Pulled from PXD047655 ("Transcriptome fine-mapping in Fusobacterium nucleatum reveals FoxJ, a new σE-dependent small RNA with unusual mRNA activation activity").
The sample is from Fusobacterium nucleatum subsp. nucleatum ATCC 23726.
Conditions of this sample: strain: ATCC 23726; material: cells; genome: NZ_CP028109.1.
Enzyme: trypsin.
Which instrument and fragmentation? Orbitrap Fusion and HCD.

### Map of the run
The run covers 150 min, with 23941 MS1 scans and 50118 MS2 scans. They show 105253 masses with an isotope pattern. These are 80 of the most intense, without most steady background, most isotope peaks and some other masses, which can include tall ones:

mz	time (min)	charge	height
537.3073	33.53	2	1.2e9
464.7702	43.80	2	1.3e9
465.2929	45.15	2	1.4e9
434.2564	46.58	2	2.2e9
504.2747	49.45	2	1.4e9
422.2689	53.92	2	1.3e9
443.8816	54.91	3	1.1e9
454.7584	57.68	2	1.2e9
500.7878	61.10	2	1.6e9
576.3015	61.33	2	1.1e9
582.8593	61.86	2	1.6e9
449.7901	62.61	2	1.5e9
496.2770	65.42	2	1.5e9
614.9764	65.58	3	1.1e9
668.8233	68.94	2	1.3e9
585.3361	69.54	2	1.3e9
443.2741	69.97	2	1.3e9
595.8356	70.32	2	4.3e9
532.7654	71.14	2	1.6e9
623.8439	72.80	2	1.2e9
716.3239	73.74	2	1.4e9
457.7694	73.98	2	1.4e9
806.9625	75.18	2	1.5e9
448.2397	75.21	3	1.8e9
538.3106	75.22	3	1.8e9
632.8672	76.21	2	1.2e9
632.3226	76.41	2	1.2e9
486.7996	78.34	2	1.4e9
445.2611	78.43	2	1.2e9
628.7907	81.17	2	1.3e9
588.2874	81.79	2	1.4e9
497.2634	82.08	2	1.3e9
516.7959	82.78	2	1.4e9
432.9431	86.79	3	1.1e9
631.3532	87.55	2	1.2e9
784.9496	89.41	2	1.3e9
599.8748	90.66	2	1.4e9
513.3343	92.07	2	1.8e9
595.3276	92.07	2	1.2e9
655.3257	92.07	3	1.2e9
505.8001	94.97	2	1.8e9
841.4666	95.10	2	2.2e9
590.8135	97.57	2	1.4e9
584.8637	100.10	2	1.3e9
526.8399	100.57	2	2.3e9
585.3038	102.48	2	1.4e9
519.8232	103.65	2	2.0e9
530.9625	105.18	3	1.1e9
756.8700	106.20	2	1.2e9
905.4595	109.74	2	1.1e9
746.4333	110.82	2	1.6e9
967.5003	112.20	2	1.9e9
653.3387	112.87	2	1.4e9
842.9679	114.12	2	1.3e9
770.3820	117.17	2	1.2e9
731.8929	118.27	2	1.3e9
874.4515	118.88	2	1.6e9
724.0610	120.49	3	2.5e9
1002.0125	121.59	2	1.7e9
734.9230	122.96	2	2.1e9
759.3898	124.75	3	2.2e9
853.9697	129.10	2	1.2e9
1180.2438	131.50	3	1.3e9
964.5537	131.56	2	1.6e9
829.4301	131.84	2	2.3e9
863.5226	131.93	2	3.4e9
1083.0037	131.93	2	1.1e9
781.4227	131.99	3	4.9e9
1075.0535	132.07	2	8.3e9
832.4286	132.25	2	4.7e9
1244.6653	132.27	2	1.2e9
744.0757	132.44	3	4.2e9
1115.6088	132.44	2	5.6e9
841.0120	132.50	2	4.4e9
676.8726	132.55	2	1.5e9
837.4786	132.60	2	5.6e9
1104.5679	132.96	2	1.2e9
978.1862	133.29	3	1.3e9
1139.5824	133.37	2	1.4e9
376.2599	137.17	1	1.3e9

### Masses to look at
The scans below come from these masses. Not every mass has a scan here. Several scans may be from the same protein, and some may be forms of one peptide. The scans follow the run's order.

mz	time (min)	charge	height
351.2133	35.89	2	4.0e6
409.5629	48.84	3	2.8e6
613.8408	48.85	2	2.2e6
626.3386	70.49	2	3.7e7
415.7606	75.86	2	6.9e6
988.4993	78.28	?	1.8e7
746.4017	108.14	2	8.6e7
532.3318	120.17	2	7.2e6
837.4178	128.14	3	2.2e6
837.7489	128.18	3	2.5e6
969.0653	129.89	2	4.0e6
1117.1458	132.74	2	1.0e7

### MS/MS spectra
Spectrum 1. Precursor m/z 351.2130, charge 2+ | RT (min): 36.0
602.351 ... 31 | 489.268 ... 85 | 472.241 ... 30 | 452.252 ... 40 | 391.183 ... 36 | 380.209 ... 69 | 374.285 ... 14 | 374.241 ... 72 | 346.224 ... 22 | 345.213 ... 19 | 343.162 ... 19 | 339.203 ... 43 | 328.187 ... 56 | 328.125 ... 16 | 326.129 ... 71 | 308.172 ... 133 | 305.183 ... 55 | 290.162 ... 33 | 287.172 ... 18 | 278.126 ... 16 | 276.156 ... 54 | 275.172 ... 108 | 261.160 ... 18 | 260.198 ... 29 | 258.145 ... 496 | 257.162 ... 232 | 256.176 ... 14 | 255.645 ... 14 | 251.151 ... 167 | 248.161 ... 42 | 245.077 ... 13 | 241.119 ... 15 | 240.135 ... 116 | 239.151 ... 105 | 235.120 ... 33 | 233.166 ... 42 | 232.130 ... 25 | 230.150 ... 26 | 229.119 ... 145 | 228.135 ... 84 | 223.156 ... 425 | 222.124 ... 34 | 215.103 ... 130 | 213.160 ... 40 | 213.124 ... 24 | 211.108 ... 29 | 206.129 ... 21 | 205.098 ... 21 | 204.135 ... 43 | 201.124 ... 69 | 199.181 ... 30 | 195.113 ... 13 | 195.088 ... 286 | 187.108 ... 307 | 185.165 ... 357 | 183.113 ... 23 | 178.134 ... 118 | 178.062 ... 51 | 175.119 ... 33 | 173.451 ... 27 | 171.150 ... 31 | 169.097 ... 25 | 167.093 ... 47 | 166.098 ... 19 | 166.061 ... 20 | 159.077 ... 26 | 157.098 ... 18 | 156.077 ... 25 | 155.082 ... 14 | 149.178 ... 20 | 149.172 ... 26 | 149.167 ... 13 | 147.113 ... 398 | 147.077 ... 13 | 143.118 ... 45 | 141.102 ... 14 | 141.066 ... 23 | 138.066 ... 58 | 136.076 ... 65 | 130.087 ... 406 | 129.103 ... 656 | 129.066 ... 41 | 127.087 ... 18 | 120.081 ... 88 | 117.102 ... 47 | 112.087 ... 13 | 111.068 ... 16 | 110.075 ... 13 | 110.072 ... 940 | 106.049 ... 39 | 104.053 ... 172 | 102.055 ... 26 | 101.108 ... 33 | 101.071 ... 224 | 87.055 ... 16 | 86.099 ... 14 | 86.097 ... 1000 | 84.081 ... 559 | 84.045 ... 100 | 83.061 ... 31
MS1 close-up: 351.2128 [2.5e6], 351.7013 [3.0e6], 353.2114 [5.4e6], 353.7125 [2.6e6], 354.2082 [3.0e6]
Leading candidate: VLN(deam)GIGK
Probability correct: 90%
Competing matches: VIN(deam)GLGK (prob. 5%)
The sequence fits with Ile and with Leu.
Source protein: Putative mRNA interferase YoeB (HMPREF0397_0683, D5RBU8)
Interpreted peaks under the best match:
* 84.081 = Imm-K-17
* 86.097 = Imm-L/I
* 101.108 = Imm-K
* 129.103 = y1-18
* 130.087 = y1-17
* 147.113 = y1
* 185.165 = a2
* 187.108 = y2-17
* 204.135 = y2
* 213.160 = b2
* 228.135 = int. GIG
* 328.187 = b3
* 343.162 = int. N(deam)GIG
* 374.241 = y4
* 472.241 = y5-17
* 489.268 = y5
* 602.351 = y6

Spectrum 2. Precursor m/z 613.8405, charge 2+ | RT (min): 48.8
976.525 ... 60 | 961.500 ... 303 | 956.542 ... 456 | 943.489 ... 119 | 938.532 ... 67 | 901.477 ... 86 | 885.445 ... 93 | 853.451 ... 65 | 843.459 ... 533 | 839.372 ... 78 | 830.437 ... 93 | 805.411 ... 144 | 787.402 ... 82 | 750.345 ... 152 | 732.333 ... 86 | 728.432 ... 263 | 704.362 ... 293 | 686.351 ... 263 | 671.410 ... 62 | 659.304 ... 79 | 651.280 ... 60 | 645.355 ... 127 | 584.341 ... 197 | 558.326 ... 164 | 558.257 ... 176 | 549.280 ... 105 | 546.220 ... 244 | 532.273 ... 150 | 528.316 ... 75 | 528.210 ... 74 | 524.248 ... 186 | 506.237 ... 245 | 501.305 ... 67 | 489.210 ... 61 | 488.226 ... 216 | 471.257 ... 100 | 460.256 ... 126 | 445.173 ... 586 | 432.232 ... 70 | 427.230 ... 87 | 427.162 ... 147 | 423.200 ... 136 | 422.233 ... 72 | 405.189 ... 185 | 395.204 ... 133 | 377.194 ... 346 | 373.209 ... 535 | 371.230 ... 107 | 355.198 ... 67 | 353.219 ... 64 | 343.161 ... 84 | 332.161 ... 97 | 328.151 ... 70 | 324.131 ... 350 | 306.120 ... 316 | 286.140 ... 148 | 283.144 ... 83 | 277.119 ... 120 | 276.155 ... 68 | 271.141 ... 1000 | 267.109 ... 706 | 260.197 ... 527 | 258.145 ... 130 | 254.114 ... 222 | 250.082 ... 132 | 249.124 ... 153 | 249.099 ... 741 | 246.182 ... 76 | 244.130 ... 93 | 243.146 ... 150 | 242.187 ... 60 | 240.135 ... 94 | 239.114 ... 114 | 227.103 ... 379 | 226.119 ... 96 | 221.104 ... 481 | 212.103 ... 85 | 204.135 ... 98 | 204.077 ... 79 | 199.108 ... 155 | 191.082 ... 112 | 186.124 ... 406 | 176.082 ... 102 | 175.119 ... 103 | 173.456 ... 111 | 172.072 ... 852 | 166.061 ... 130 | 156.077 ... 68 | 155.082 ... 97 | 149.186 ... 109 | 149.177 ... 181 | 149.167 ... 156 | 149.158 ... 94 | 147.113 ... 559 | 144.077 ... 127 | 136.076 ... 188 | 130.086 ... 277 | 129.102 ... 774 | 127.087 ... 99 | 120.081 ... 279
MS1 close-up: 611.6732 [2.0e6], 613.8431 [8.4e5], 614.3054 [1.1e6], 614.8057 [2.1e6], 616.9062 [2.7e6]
Leading candidate: NGVLN(deam)GIGKPEK
Probability correct: 99%
Source protein: Putative mRNA interferase YoeB (HMPREF0397_0683, D5RBU8)
Interpreted peaks:
* 129.102 = y1-18
* 130.086 = y1-17
* 144.077 = a2
* 147.113 = y1
* 172.072 = b2
* 243.146 = a3
* 254.114 = b3-17
* 258.145 = y2-18
* 271.141 = b3
* 276.155 = y2
* 286.140 = int. LN(deam)G
* 343.161 = int. N(deam)GIG
* 355.198 = y3-18
* 373.209 = y3
* 422.233 = y8^2
* 501.305 = y4
* 532.273 = b11-17^2
* 558.326 = y5
* 671.410 = y6
* 728.432 = y7
* 843.459 = y8
* 938.532 = y9-18
* 956.542 = y9

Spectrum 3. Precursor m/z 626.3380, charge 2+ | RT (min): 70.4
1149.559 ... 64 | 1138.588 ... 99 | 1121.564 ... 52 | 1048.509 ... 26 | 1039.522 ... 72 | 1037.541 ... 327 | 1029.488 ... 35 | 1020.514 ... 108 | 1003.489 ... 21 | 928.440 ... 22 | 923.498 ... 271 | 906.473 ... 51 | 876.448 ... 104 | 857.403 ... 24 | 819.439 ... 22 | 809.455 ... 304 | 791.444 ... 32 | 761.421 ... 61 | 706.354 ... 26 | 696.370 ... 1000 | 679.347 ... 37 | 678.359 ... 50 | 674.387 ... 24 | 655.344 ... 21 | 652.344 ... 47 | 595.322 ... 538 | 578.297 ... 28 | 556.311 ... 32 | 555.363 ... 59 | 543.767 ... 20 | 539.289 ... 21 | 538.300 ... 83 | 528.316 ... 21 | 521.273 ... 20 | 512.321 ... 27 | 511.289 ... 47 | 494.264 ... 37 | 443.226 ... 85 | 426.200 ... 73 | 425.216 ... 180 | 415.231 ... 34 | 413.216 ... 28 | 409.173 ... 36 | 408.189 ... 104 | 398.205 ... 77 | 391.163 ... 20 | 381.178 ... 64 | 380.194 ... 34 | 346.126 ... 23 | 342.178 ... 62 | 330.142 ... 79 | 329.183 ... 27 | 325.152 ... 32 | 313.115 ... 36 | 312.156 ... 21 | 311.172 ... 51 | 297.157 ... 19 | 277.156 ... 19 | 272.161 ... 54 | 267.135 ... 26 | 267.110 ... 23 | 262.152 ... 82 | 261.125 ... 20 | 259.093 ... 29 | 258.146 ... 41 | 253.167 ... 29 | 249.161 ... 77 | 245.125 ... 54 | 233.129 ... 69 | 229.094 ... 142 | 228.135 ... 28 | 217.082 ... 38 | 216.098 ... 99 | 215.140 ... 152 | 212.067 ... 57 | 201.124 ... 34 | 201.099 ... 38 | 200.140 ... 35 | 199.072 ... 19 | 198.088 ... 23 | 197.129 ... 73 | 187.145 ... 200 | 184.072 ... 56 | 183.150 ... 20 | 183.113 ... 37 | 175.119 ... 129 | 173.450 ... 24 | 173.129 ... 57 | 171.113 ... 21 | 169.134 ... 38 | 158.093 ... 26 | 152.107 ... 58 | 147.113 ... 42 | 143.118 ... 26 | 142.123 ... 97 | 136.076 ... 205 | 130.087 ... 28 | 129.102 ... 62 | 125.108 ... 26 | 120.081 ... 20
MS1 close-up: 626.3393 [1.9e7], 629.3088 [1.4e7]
Leading candidate: LTNNLTGLYSR
Probability correct: 99%
Source protein: Putative mRNA interferase YoeB (HMPREF0397_0683, D5RBU8)
Interpreted peaks:
* 136.076 = Imm-Y
* 143.118 = int. GL-28
* 158.093 = y1-17
* 171.113 = int. GL
* 175.119 = y1
* 187.145 = a2
* 197.129 = b2-18
* 198.088 = int. TN-18
* 200.140 = int. NL-28
* 201.099 = int. NN-28
* 215.140 = b2
* 216.098 = int. TN
* 228.135 = int. NL
* 229.094 = int. NN
* 245.125 = y2-17
* 249.161 = int. LY-28
* 262.152 = y2
* 272.161 = int. LTG
* 277.156 = int. LY
* 311.172 = b3-18
* 312.156 = b3-17
* 329.183 = b3
* 330.142 = int. TNN
* 342.178 = int. NNL
* 408.189 = y3-17
* 415.231 = a4
* 425.216 = y3
* 426.200 = b4-17
* 443.226 = b4
* 521.273 = y4-17
* 528.316 = a5
* 538.300 = y4
* 539.289 = b5-17
* 556.311 = b5
* 578.297 = y5-17
* 595.322 = y5
* 678.359 = y6-18
* 679.347 = y6-17
* 696.370 = y6
* 791.444 = y7-18
* 809.455 = y7
* 906.473 = y8-17
* 923.498 = y8
* 1020.514 = y9-17
* 1037.541 = y9
* 1121.564 = y10-17
* 1138.588 = y10

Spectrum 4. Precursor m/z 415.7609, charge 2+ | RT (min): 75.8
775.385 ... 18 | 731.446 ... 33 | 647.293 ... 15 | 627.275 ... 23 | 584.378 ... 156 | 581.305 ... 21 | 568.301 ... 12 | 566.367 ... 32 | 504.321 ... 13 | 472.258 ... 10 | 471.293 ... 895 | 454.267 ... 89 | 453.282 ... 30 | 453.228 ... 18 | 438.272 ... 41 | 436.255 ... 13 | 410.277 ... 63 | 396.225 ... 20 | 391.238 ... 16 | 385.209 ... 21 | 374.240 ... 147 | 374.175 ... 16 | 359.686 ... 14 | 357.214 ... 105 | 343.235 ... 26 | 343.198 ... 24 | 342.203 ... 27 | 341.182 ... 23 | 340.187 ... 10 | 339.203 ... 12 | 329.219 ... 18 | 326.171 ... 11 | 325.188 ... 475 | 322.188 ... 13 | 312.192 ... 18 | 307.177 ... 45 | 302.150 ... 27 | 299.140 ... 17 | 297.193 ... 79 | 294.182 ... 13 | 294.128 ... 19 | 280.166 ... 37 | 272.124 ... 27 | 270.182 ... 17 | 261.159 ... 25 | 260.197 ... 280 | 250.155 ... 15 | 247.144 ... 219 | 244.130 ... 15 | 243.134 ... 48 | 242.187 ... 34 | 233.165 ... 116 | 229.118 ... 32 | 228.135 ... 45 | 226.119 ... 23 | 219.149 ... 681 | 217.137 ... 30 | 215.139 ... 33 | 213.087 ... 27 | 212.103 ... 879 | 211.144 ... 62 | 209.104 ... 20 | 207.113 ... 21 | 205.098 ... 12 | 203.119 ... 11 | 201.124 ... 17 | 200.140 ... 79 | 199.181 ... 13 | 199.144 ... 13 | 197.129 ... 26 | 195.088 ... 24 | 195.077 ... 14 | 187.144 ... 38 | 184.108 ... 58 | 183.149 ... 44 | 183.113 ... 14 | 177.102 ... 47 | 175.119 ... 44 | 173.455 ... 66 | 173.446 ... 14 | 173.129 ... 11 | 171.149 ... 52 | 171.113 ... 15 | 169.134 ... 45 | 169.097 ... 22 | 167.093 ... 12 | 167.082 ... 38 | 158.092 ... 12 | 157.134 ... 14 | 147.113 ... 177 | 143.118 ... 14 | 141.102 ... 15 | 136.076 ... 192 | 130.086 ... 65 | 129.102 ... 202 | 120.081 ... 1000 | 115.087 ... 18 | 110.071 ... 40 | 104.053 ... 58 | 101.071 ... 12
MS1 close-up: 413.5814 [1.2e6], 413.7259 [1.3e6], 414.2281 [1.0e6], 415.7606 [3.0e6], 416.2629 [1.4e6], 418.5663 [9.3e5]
Leading candidate: VFIPNIK
Probability correct: 99%
Source protein: ABC transporter, permease protein (potB, D5REN7)
Interpreted peaks:
* 120.081 = Imm-F
* 129.102 = y1-18
* 130.086 = y1-17
* 147.113 = y1
* 183.149 = int. IP-28
* 184.108 = int. PN-28
* 200.140 = int. NI-28
* 211.144 = int. IP
* 212.103 = int. PN
* 219.149 = a2
* 228.135 = int. NI
* 233.165 = int. FI-28
* 242.187 = y2-18
* 247.144 = b2
* 260.197 = y2
* 261.159 = int. FI
* 325.188 = int. IPN
* 357.214 = y3-17
* 374.240 = y3
* 438.272 = int. IPNI
* 453.282 = y4-18
* 454.267 = y4-17
* 471.293 = y4
* 472.258 = int. FIPN
* 584.378 = y5
* 731.446 = y6

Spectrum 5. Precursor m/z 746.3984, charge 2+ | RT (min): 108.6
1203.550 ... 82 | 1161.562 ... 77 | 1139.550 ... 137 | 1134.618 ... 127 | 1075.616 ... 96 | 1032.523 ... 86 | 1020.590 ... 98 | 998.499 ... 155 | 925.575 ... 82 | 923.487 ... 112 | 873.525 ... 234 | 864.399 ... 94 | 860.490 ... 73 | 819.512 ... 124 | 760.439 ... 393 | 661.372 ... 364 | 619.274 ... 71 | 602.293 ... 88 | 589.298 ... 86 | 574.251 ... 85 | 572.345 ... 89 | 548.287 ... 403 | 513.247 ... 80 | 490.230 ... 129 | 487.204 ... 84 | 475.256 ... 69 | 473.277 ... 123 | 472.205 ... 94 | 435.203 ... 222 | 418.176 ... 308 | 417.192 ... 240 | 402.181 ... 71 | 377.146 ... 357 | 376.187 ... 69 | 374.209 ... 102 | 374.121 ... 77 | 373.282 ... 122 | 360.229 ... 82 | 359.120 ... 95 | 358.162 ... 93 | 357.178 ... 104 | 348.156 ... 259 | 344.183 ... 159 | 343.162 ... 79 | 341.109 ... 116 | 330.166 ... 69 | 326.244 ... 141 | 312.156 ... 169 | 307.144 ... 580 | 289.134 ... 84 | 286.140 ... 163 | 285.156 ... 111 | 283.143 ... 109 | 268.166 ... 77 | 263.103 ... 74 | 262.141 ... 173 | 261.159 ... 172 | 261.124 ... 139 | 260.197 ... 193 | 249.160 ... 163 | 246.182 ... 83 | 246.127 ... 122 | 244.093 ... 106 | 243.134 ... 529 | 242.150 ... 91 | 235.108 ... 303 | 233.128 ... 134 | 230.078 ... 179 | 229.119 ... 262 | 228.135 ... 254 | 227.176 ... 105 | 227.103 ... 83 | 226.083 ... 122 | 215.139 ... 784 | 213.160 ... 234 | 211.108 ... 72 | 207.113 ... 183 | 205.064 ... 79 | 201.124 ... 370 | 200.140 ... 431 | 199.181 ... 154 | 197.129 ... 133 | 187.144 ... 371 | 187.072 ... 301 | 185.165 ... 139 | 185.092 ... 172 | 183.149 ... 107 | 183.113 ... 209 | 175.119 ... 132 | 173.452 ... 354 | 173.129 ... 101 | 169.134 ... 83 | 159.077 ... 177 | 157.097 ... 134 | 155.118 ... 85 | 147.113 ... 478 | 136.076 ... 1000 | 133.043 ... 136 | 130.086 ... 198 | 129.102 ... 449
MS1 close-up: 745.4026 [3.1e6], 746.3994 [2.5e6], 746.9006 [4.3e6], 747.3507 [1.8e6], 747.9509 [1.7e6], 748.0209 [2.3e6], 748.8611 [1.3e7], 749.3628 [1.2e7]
Leading candidate: LENDFIVILQC(cam)K
Probability correct: 99%
Source protein: Putative mRNA interferase YoeB (HMPREF0397_0683, D5RBU8)
Interpreted peaks:
* 129.102 = y1-18
* 130.086 = y1-17
* 133.043 = Imm-C(cam)
* 147.113 = y1
* 215.139 = a2
* 243.134 = b2
* 289.134 = y2-18
* 307.144 = y2
* 326.244 = int. IVI
* 341.109 = int. END-18
* 357.178 = b3
* 359.120 = int. END
* 360.229 = int. FIV
* 376.187 = int. DFI
* 377.146 = int. NDF
* 402.181 = int. LQC(cam)
* 417.192 = y3-18
* 418.176 = y3-17
* 435.203 = y3
* 472.205 = b4
* 475.256 = int. DFIV
* 490.230 = int. NDFI
* 548.287 = y4
* 619.274 = b5
* 661.372 = y5
* 760.439 = y6
* 873.525 = y7
* 1020.590 = y8

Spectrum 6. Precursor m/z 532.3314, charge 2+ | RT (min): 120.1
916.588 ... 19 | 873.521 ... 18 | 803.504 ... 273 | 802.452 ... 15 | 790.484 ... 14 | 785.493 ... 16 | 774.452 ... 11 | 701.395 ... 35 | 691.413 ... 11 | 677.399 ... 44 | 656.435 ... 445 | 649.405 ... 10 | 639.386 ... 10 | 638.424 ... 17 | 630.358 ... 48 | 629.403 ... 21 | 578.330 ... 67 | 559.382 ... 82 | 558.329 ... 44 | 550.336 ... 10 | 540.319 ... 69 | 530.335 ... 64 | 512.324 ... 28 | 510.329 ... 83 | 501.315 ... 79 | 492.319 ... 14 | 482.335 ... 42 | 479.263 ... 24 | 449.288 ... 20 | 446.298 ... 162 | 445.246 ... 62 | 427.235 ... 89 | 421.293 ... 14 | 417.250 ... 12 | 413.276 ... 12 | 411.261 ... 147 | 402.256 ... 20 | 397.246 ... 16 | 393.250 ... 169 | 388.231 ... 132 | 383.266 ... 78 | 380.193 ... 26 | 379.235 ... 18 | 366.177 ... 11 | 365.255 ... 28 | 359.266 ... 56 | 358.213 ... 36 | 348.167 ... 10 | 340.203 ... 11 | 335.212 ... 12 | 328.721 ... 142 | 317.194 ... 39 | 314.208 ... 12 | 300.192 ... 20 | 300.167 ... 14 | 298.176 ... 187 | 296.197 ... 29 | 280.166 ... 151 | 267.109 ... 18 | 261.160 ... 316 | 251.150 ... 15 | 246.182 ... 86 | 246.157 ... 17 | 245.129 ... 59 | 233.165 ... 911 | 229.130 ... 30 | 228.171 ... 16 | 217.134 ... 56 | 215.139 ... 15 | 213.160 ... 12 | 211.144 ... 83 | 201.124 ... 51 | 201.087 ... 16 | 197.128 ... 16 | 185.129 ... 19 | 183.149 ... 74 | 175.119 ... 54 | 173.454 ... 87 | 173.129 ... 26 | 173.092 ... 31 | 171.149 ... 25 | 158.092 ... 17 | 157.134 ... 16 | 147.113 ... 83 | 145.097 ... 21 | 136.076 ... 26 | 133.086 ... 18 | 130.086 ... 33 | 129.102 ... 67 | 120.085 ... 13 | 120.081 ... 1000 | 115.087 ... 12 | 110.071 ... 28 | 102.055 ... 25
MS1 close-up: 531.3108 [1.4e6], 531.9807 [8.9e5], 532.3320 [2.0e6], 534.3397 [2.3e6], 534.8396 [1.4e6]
Leading candidate: FLFPLSIVK
Probability correct: 99%
Source protein: 3-phosphoshikimate 1-carboxyvinyltransferase (aroA, D5REH3)
Interpreted peaks:
* 120.081 = Imm-F
* 129.102 = y1-18
* 130.086 = y1-17
* 147.113 = y1
* 173.129 = int. LS-28
* 183.149 = int. PL-28
* 201.124 = int. LS
* 211.144 = int. PL
* 213.160 = int. IV
* 215.139 = y4-17^2
* 217.134 = int. FP-28
* 228.171 = y2-18
* 233.165 = a2
* 245.129 = int. FP
* 246.182 = y2
* 261.160 = b2
* 280.166 = int. PLS-18
* 296.197 = int. LSI-18
* 298.176 = int. PLS
* 300.192 = int. SIV
* 314.208 = int. LSI
* 328.721 = y6^2
* 358.213 = int. LFP
* 359.266 = y3
* 393.250 = y7-18^2
* 402.256 = y7^2
* 411.261 = int. PLSI
* 413.276 = int. LSIV
* 445.246 = int. FPLS
* 446.298 = y4
* 510.329 = int. PLSIV
* 559.382 = y5
* 638.424 = y6-18
* 656.435 = y6
* 785.493 = y7-18
* 803.504 = y7
* 916.588 = y8

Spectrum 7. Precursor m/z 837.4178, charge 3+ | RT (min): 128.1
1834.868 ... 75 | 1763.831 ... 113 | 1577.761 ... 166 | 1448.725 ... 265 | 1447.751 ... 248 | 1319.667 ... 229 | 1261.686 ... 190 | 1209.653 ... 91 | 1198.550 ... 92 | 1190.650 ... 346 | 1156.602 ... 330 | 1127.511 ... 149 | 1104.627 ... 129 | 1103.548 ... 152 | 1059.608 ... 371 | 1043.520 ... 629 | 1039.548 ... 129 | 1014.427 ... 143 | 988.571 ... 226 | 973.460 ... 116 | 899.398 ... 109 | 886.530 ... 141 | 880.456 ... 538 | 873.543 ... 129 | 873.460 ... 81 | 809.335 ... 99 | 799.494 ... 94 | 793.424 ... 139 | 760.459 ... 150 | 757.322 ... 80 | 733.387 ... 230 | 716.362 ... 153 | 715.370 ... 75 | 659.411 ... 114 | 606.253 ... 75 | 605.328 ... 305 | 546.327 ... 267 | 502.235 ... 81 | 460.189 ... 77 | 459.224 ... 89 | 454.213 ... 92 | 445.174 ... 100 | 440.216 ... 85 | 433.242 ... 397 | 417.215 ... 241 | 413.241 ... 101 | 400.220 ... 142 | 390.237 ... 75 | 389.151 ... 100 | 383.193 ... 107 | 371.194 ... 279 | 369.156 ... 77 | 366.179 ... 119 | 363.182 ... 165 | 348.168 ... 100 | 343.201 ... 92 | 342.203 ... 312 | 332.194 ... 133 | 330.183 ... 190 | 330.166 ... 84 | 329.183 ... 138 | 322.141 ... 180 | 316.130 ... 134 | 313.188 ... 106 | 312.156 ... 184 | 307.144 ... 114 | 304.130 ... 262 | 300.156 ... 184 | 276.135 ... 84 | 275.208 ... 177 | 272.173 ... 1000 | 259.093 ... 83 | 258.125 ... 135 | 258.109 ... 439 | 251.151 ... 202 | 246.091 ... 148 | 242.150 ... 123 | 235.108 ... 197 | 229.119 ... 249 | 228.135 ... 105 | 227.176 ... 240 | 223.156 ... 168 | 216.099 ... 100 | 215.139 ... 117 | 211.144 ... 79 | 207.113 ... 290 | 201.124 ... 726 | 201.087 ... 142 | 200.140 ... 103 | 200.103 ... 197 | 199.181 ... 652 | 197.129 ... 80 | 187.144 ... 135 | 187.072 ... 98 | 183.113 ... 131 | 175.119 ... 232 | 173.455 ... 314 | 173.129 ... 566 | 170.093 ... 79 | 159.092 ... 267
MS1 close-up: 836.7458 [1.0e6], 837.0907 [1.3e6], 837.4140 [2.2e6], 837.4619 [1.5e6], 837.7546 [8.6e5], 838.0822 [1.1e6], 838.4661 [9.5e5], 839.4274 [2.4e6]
Leading candidate: ISFSIQAWEEYLYFQSQDKK
Probability correct: 90%
Source protein: Putative mRNA interferase YoeB (HMPREF0397_0683, D5RBU8)
Interpreted peaks:
* 159.092 = Imm-W
* 173.129 = a2
* 183.113 = b2-18
* 201.124 = b2
* 275.208 = y2
* 304.130 = int. SFS-18
* 313.188 = int. IQA
* 322.141 = int. SFS
* 329.183 = int. SIQ
* 330.183 = b3-18
* 390.237 = y3
* 400.220 = int. SIQA
* 417.215 = b4-18
* 445.174 = int. WEE
* 459.224 = int. SQDK
* 605.328 = y5
* 715.370 = y6-18
* 716.362 = y6-17
* 733.387 = y6
* 880.456 = y7
* 973.460 = y15-17^2
* 1043.520 = y8
* 1156.602 = y9
* 1319.667 = y10
* 1577.761 = y12
* 1763.831 = y13
* 1834.868 = y14

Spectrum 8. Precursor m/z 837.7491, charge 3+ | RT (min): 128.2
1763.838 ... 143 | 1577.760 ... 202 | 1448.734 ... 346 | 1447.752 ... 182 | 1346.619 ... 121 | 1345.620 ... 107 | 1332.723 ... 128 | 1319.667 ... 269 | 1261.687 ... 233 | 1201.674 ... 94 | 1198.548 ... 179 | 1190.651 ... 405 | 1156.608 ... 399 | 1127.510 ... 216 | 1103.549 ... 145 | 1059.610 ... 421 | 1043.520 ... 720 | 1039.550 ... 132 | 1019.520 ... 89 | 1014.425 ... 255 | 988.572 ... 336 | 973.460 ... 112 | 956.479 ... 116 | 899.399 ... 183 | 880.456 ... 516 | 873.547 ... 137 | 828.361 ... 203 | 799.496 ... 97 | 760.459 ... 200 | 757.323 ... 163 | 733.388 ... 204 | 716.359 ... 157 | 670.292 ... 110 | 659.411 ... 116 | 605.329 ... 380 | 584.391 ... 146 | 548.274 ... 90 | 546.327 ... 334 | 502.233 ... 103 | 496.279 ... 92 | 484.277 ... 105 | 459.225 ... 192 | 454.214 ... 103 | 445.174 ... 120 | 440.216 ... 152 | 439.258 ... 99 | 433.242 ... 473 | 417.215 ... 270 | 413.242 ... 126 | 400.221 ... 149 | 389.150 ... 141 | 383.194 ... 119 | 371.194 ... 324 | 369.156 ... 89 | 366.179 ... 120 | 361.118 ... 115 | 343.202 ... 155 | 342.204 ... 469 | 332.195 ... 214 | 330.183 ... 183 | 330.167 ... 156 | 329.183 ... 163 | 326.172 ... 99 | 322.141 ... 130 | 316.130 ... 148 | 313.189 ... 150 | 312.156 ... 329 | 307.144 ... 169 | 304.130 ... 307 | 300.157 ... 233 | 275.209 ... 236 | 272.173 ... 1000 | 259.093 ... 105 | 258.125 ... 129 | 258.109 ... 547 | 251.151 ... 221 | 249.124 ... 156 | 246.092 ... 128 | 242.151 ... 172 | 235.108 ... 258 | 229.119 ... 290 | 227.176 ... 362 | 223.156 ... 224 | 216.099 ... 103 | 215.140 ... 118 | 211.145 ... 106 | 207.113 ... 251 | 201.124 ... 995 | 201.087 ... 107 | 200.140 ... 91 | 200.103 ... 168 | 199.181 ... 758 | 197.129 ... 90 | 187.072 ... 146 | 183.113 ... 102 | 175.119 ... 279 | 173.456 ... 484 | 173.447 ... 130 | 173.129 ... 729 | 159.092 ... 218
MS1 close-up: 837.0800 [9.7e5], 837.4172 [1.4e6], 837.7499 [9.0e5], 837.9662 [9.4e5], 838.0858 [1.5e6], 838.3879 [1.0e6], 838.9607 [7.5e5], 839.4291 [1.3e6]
Leading candidate: ISFSIQAWEEYLYFQSQDKK selected as M+1
Probability correct: 99%
Source protein: Putative mRNA interferase YoeB (HMPREF0397_0683, D5RBU8)
Interpreted peaks:
* 159.092 = Imm-W
* 173.129 = a2
* 183.113 = b2-18
* 201.124 = b2
* 275.209 = y2
* 304.130 = int. SFS-18
* 313.189 = int. IQA
* 322.141 = int. SFS
* 329.183 = int. SIQ
* 330.183 = b3-18
* 400.221 = int. SIQA
* 417.215 = b4-18
* 445.174 = int. WEE
* 459.225 = int. SQDK
* 605.329 = y5
* 716.359 = y6-17
* 733.388 = y6
* 880.456 = y7
* 973.460 = y15-17^2
* 1043.520 = y8
* 1156.608 = y9
* 1319.667 = y10
* 1577.760 = y12
* 1763.838 = y13

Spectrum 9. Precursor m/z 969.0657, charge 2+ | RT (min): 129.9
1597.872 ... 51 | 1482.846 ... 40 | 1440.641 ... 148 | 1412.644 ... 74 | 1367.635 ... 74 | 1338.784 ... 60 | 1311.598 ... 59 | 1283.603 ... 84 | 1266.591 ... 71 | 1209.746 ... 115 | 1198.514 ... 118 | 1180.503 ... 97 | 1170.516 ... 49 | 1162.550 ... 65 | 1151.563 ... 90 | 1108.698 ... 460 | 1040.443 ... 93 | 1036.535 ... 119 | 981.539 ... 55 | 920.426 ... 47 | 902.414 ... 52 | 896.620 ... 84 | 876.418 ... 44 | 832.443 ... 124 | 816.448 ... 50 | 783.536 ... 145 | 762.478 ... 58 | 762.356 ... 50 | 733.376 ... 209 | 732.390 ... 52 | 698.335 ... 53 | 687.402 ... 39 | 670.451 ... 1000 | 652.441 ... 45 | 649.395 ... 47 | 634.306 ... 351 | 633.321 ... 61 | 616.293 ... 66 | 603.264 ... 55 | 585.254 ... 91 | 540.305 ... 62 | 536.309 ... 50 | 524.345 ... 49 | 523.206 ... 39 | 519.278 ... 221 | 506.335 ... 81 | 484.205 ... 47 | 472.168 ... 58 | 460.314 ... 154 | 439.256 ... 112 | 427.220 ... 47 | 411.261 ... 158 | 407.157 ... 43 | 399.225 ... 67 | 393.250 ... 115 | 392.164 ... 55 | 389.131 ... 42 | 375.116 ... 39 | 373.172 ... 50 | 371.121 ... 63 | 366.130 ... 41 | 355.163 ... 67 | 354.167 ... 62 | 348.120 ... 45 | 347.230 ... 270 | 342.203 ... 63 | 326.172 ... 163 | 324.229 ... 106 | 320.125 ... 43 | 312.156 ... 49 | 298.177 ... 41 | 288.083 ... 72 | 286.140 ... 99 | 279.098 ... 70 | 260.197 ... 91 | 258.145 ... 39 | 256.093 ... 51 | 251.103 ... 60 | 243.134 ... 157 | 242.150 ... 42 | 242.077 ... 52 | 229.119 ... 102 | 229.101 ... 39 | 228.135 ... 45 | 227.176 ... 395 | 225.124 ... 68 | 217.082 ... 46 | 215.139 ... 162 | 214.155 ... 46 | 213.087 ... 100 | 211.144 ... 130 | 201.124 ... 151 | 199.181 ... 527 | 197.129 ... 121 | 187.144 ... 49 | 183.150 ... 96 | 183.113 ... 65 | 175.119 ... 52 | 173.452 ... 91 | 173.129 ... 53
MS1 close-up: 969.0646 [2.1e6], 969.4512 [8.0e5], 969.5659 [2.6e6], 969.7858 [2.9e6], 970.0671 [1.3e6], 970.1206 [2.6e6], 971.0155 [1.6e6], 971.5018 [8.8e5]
Leading candidate: LILDGSETPDIIPILSLK
Probability correct: 99%
Source protein: 3-phosphoshikimate 1-carboxyvinyltransferase (aroA, D5REH3)
Interpreted peaks:
* 199.181 = a2
* 227.176 = b2
* 260.197 = y2
* 286.140 = int. LDG
* 324.229 = int. IIP
* 326.172 = int. PDI
* 342.203 = int. ILD
* 347.230 = y3
* 373.172 = int. LDGS
* 389.131 = int. DGSE
* 399.225 = int. ILDG
* 411.261 = int. PILS
* 427.220 = int. TPDI
* 439.256 = int. PDII
* 460.314 = y4
* 524.345 = int. PILSL
* 536.309 = int. PDIIP
* 649.395 = int. PDIIPI
* 652.441 = y6-18
* 670.451 = y6
* 783.536 = y7
* 896.620 = y8
* 1108.698 = y10
* 1209.746 = y11
* 1338.784 = y12
* 1482.846 = y14
* 1597.872 = y15

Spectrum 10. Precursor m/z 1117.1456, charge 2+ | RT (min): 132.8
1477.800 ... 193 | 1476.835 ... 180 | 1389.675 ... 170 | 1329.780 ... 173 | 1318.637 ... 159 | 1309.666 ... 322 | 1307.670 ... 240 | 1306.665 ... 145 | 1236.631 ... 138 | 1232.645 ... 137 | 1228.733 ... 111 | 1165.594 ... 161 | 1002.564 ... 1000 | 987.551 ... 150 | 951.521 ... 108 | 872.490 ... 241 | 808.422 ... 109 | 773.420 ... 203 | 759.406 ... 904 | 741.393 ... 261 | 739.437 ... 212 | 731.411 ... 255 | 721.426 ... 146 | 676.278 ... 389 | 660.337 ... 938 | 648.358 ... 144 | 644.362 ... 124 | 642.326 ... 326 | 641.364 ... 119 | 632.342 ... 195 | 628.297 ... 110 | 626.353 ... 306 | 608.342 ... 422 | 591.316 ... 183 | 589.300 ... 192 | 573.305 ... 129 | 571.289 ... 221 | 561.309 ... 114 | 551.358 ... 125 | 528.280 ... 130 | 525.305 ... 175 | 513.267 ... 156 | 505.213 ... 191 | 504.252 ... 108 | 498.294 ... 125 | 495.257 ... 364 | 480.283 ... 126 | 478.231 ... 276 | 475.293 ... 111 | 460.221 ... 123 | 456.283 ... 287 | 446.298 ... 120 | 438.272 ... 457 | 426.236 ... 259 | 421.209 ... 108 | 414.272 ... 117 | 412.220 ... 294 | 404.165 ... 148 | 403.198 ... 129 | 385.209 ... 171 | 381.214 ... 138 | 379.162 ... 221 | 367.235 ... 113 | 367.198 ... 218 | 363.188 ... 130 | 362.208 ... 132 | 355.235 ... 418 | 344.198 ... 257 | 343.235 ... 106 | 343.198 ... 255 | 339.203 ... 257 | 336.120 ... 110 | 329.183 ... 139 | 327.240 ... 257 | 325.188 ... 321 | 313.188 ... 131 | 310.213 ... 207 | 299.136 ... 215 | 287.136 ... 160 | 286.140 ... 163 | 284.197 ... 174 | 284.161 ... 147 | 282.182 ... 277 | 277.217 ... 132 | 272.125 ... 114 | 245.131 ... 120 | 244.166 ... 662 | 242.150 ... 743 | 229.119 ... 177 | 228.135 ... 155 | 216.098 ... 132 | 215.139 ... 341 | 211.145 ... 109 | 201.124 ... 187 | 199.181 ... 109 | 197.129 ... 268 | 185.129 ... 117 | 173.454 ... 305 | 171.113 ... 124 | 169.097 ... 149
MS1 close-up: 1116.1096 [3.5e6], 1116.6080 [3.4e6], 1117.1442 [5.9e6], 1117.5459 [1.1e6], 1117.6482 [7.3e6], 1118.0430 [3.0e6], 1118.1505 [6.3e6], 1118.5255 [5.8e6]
Leading candidate: AGIITSTIFTLIPALGSYAVPK
Probability correct: 99%
Source protein: ABC transporter, permease protein (potB, D5REN7)
Interpreted peaks:
* 242.150 = b3
* 244.166 = y2
* 282.182 = int. IPA
* 327.240 = a4
* 329.183 = int. ALGS
* 339.203 = int. PALG
* 343.235 = y3
* 344.198 = int. TIF-18
* 355.235 = b4
* 362.208 = int. TIF
* 379.162 = int. GSYA
* 414.272 = y4
* 421.209 = int. LGSY
* 426.236 = int. PALGS
* 438.272 = b5-18
* 456.283 = b5
* 475.293 = int. IFTL
* 525.305 = b6-18
* 589.300 = int. PALGSY
* 626.353 = b7-18
* 644.362 = b7
* 739.437 = b8-18
* 987.551 = b10-18
* 1002.564 = y10
* 1228.733 = y12
* 1329.780 = y13
Apparently also in the isolation window: IGIASQALGIAAGALDEAINYAK (2+), giving b2 171.113, b3 284.197, y3 381.214, y4 495.257, y5 608.342, b7 641.364, y7 808.422, y13 1306.665

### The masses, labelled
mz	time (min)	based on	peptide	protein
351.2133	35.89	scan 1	VLN(deam)GIGK	Putative mRNA interferase YoeB (D5RBU8)
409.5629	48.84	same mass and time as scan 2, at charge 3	NGVLN(deam)GIGKPEK	Putative mRNA interferase YoeB (D5RBU8)
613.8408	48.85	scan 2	NGVLN(deam)GIGKPEK	Putative mRNA interferase YoeB (D5RBU8)
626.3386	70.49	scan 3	LTNNLTGLYSR	Putative mRNA interferase YoeB (D5RBU8)
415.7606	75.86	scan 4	VFIPNIK	potB
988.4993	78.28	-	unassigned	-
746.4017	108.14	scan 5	LENDFIVILQC(cam)K	Putative mRNA interferase YoeB (D5RBU8)
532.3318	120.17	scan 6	FLFPLSIVK	aroA
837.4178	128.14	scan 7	ISFSIQAWEEYLYFQSQDKK	Putative mRNA interferase YoeB (D5RBU8)
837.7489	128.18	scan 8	ISFSIQAWEEYLYFQSQDKK selected as M+1	Putative mRNA interferase YoeB (D5RBU8)
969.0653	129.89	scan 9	LILDGSETPDIIPILSLK	aroA
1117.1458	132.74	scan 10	AGIITSTIFTLIPALGSYAVPK	potB

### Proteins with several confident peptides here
- Scans 1, 2, 3, 5, 7 and 8: 5 peptides of Putative mRNA interferase YoeB (HMPREF0397_0683, D5RBU8). These scans cover residues 3-22, 37-59 and 71-82 of its 88 residues.
- Scans 4 and 10: 2 peptides of ABC transporter, permease protein (potB, D5REN7). These scans cover residues 196-224 of its 284 residues.
- Scans 6 and 9: 2 peptides of 3-phosphoshikimate 1-carboxyvinyltransferase (aroA, D5REH3). These scans cover residues 103-111 and 289-306 of its 423 residues.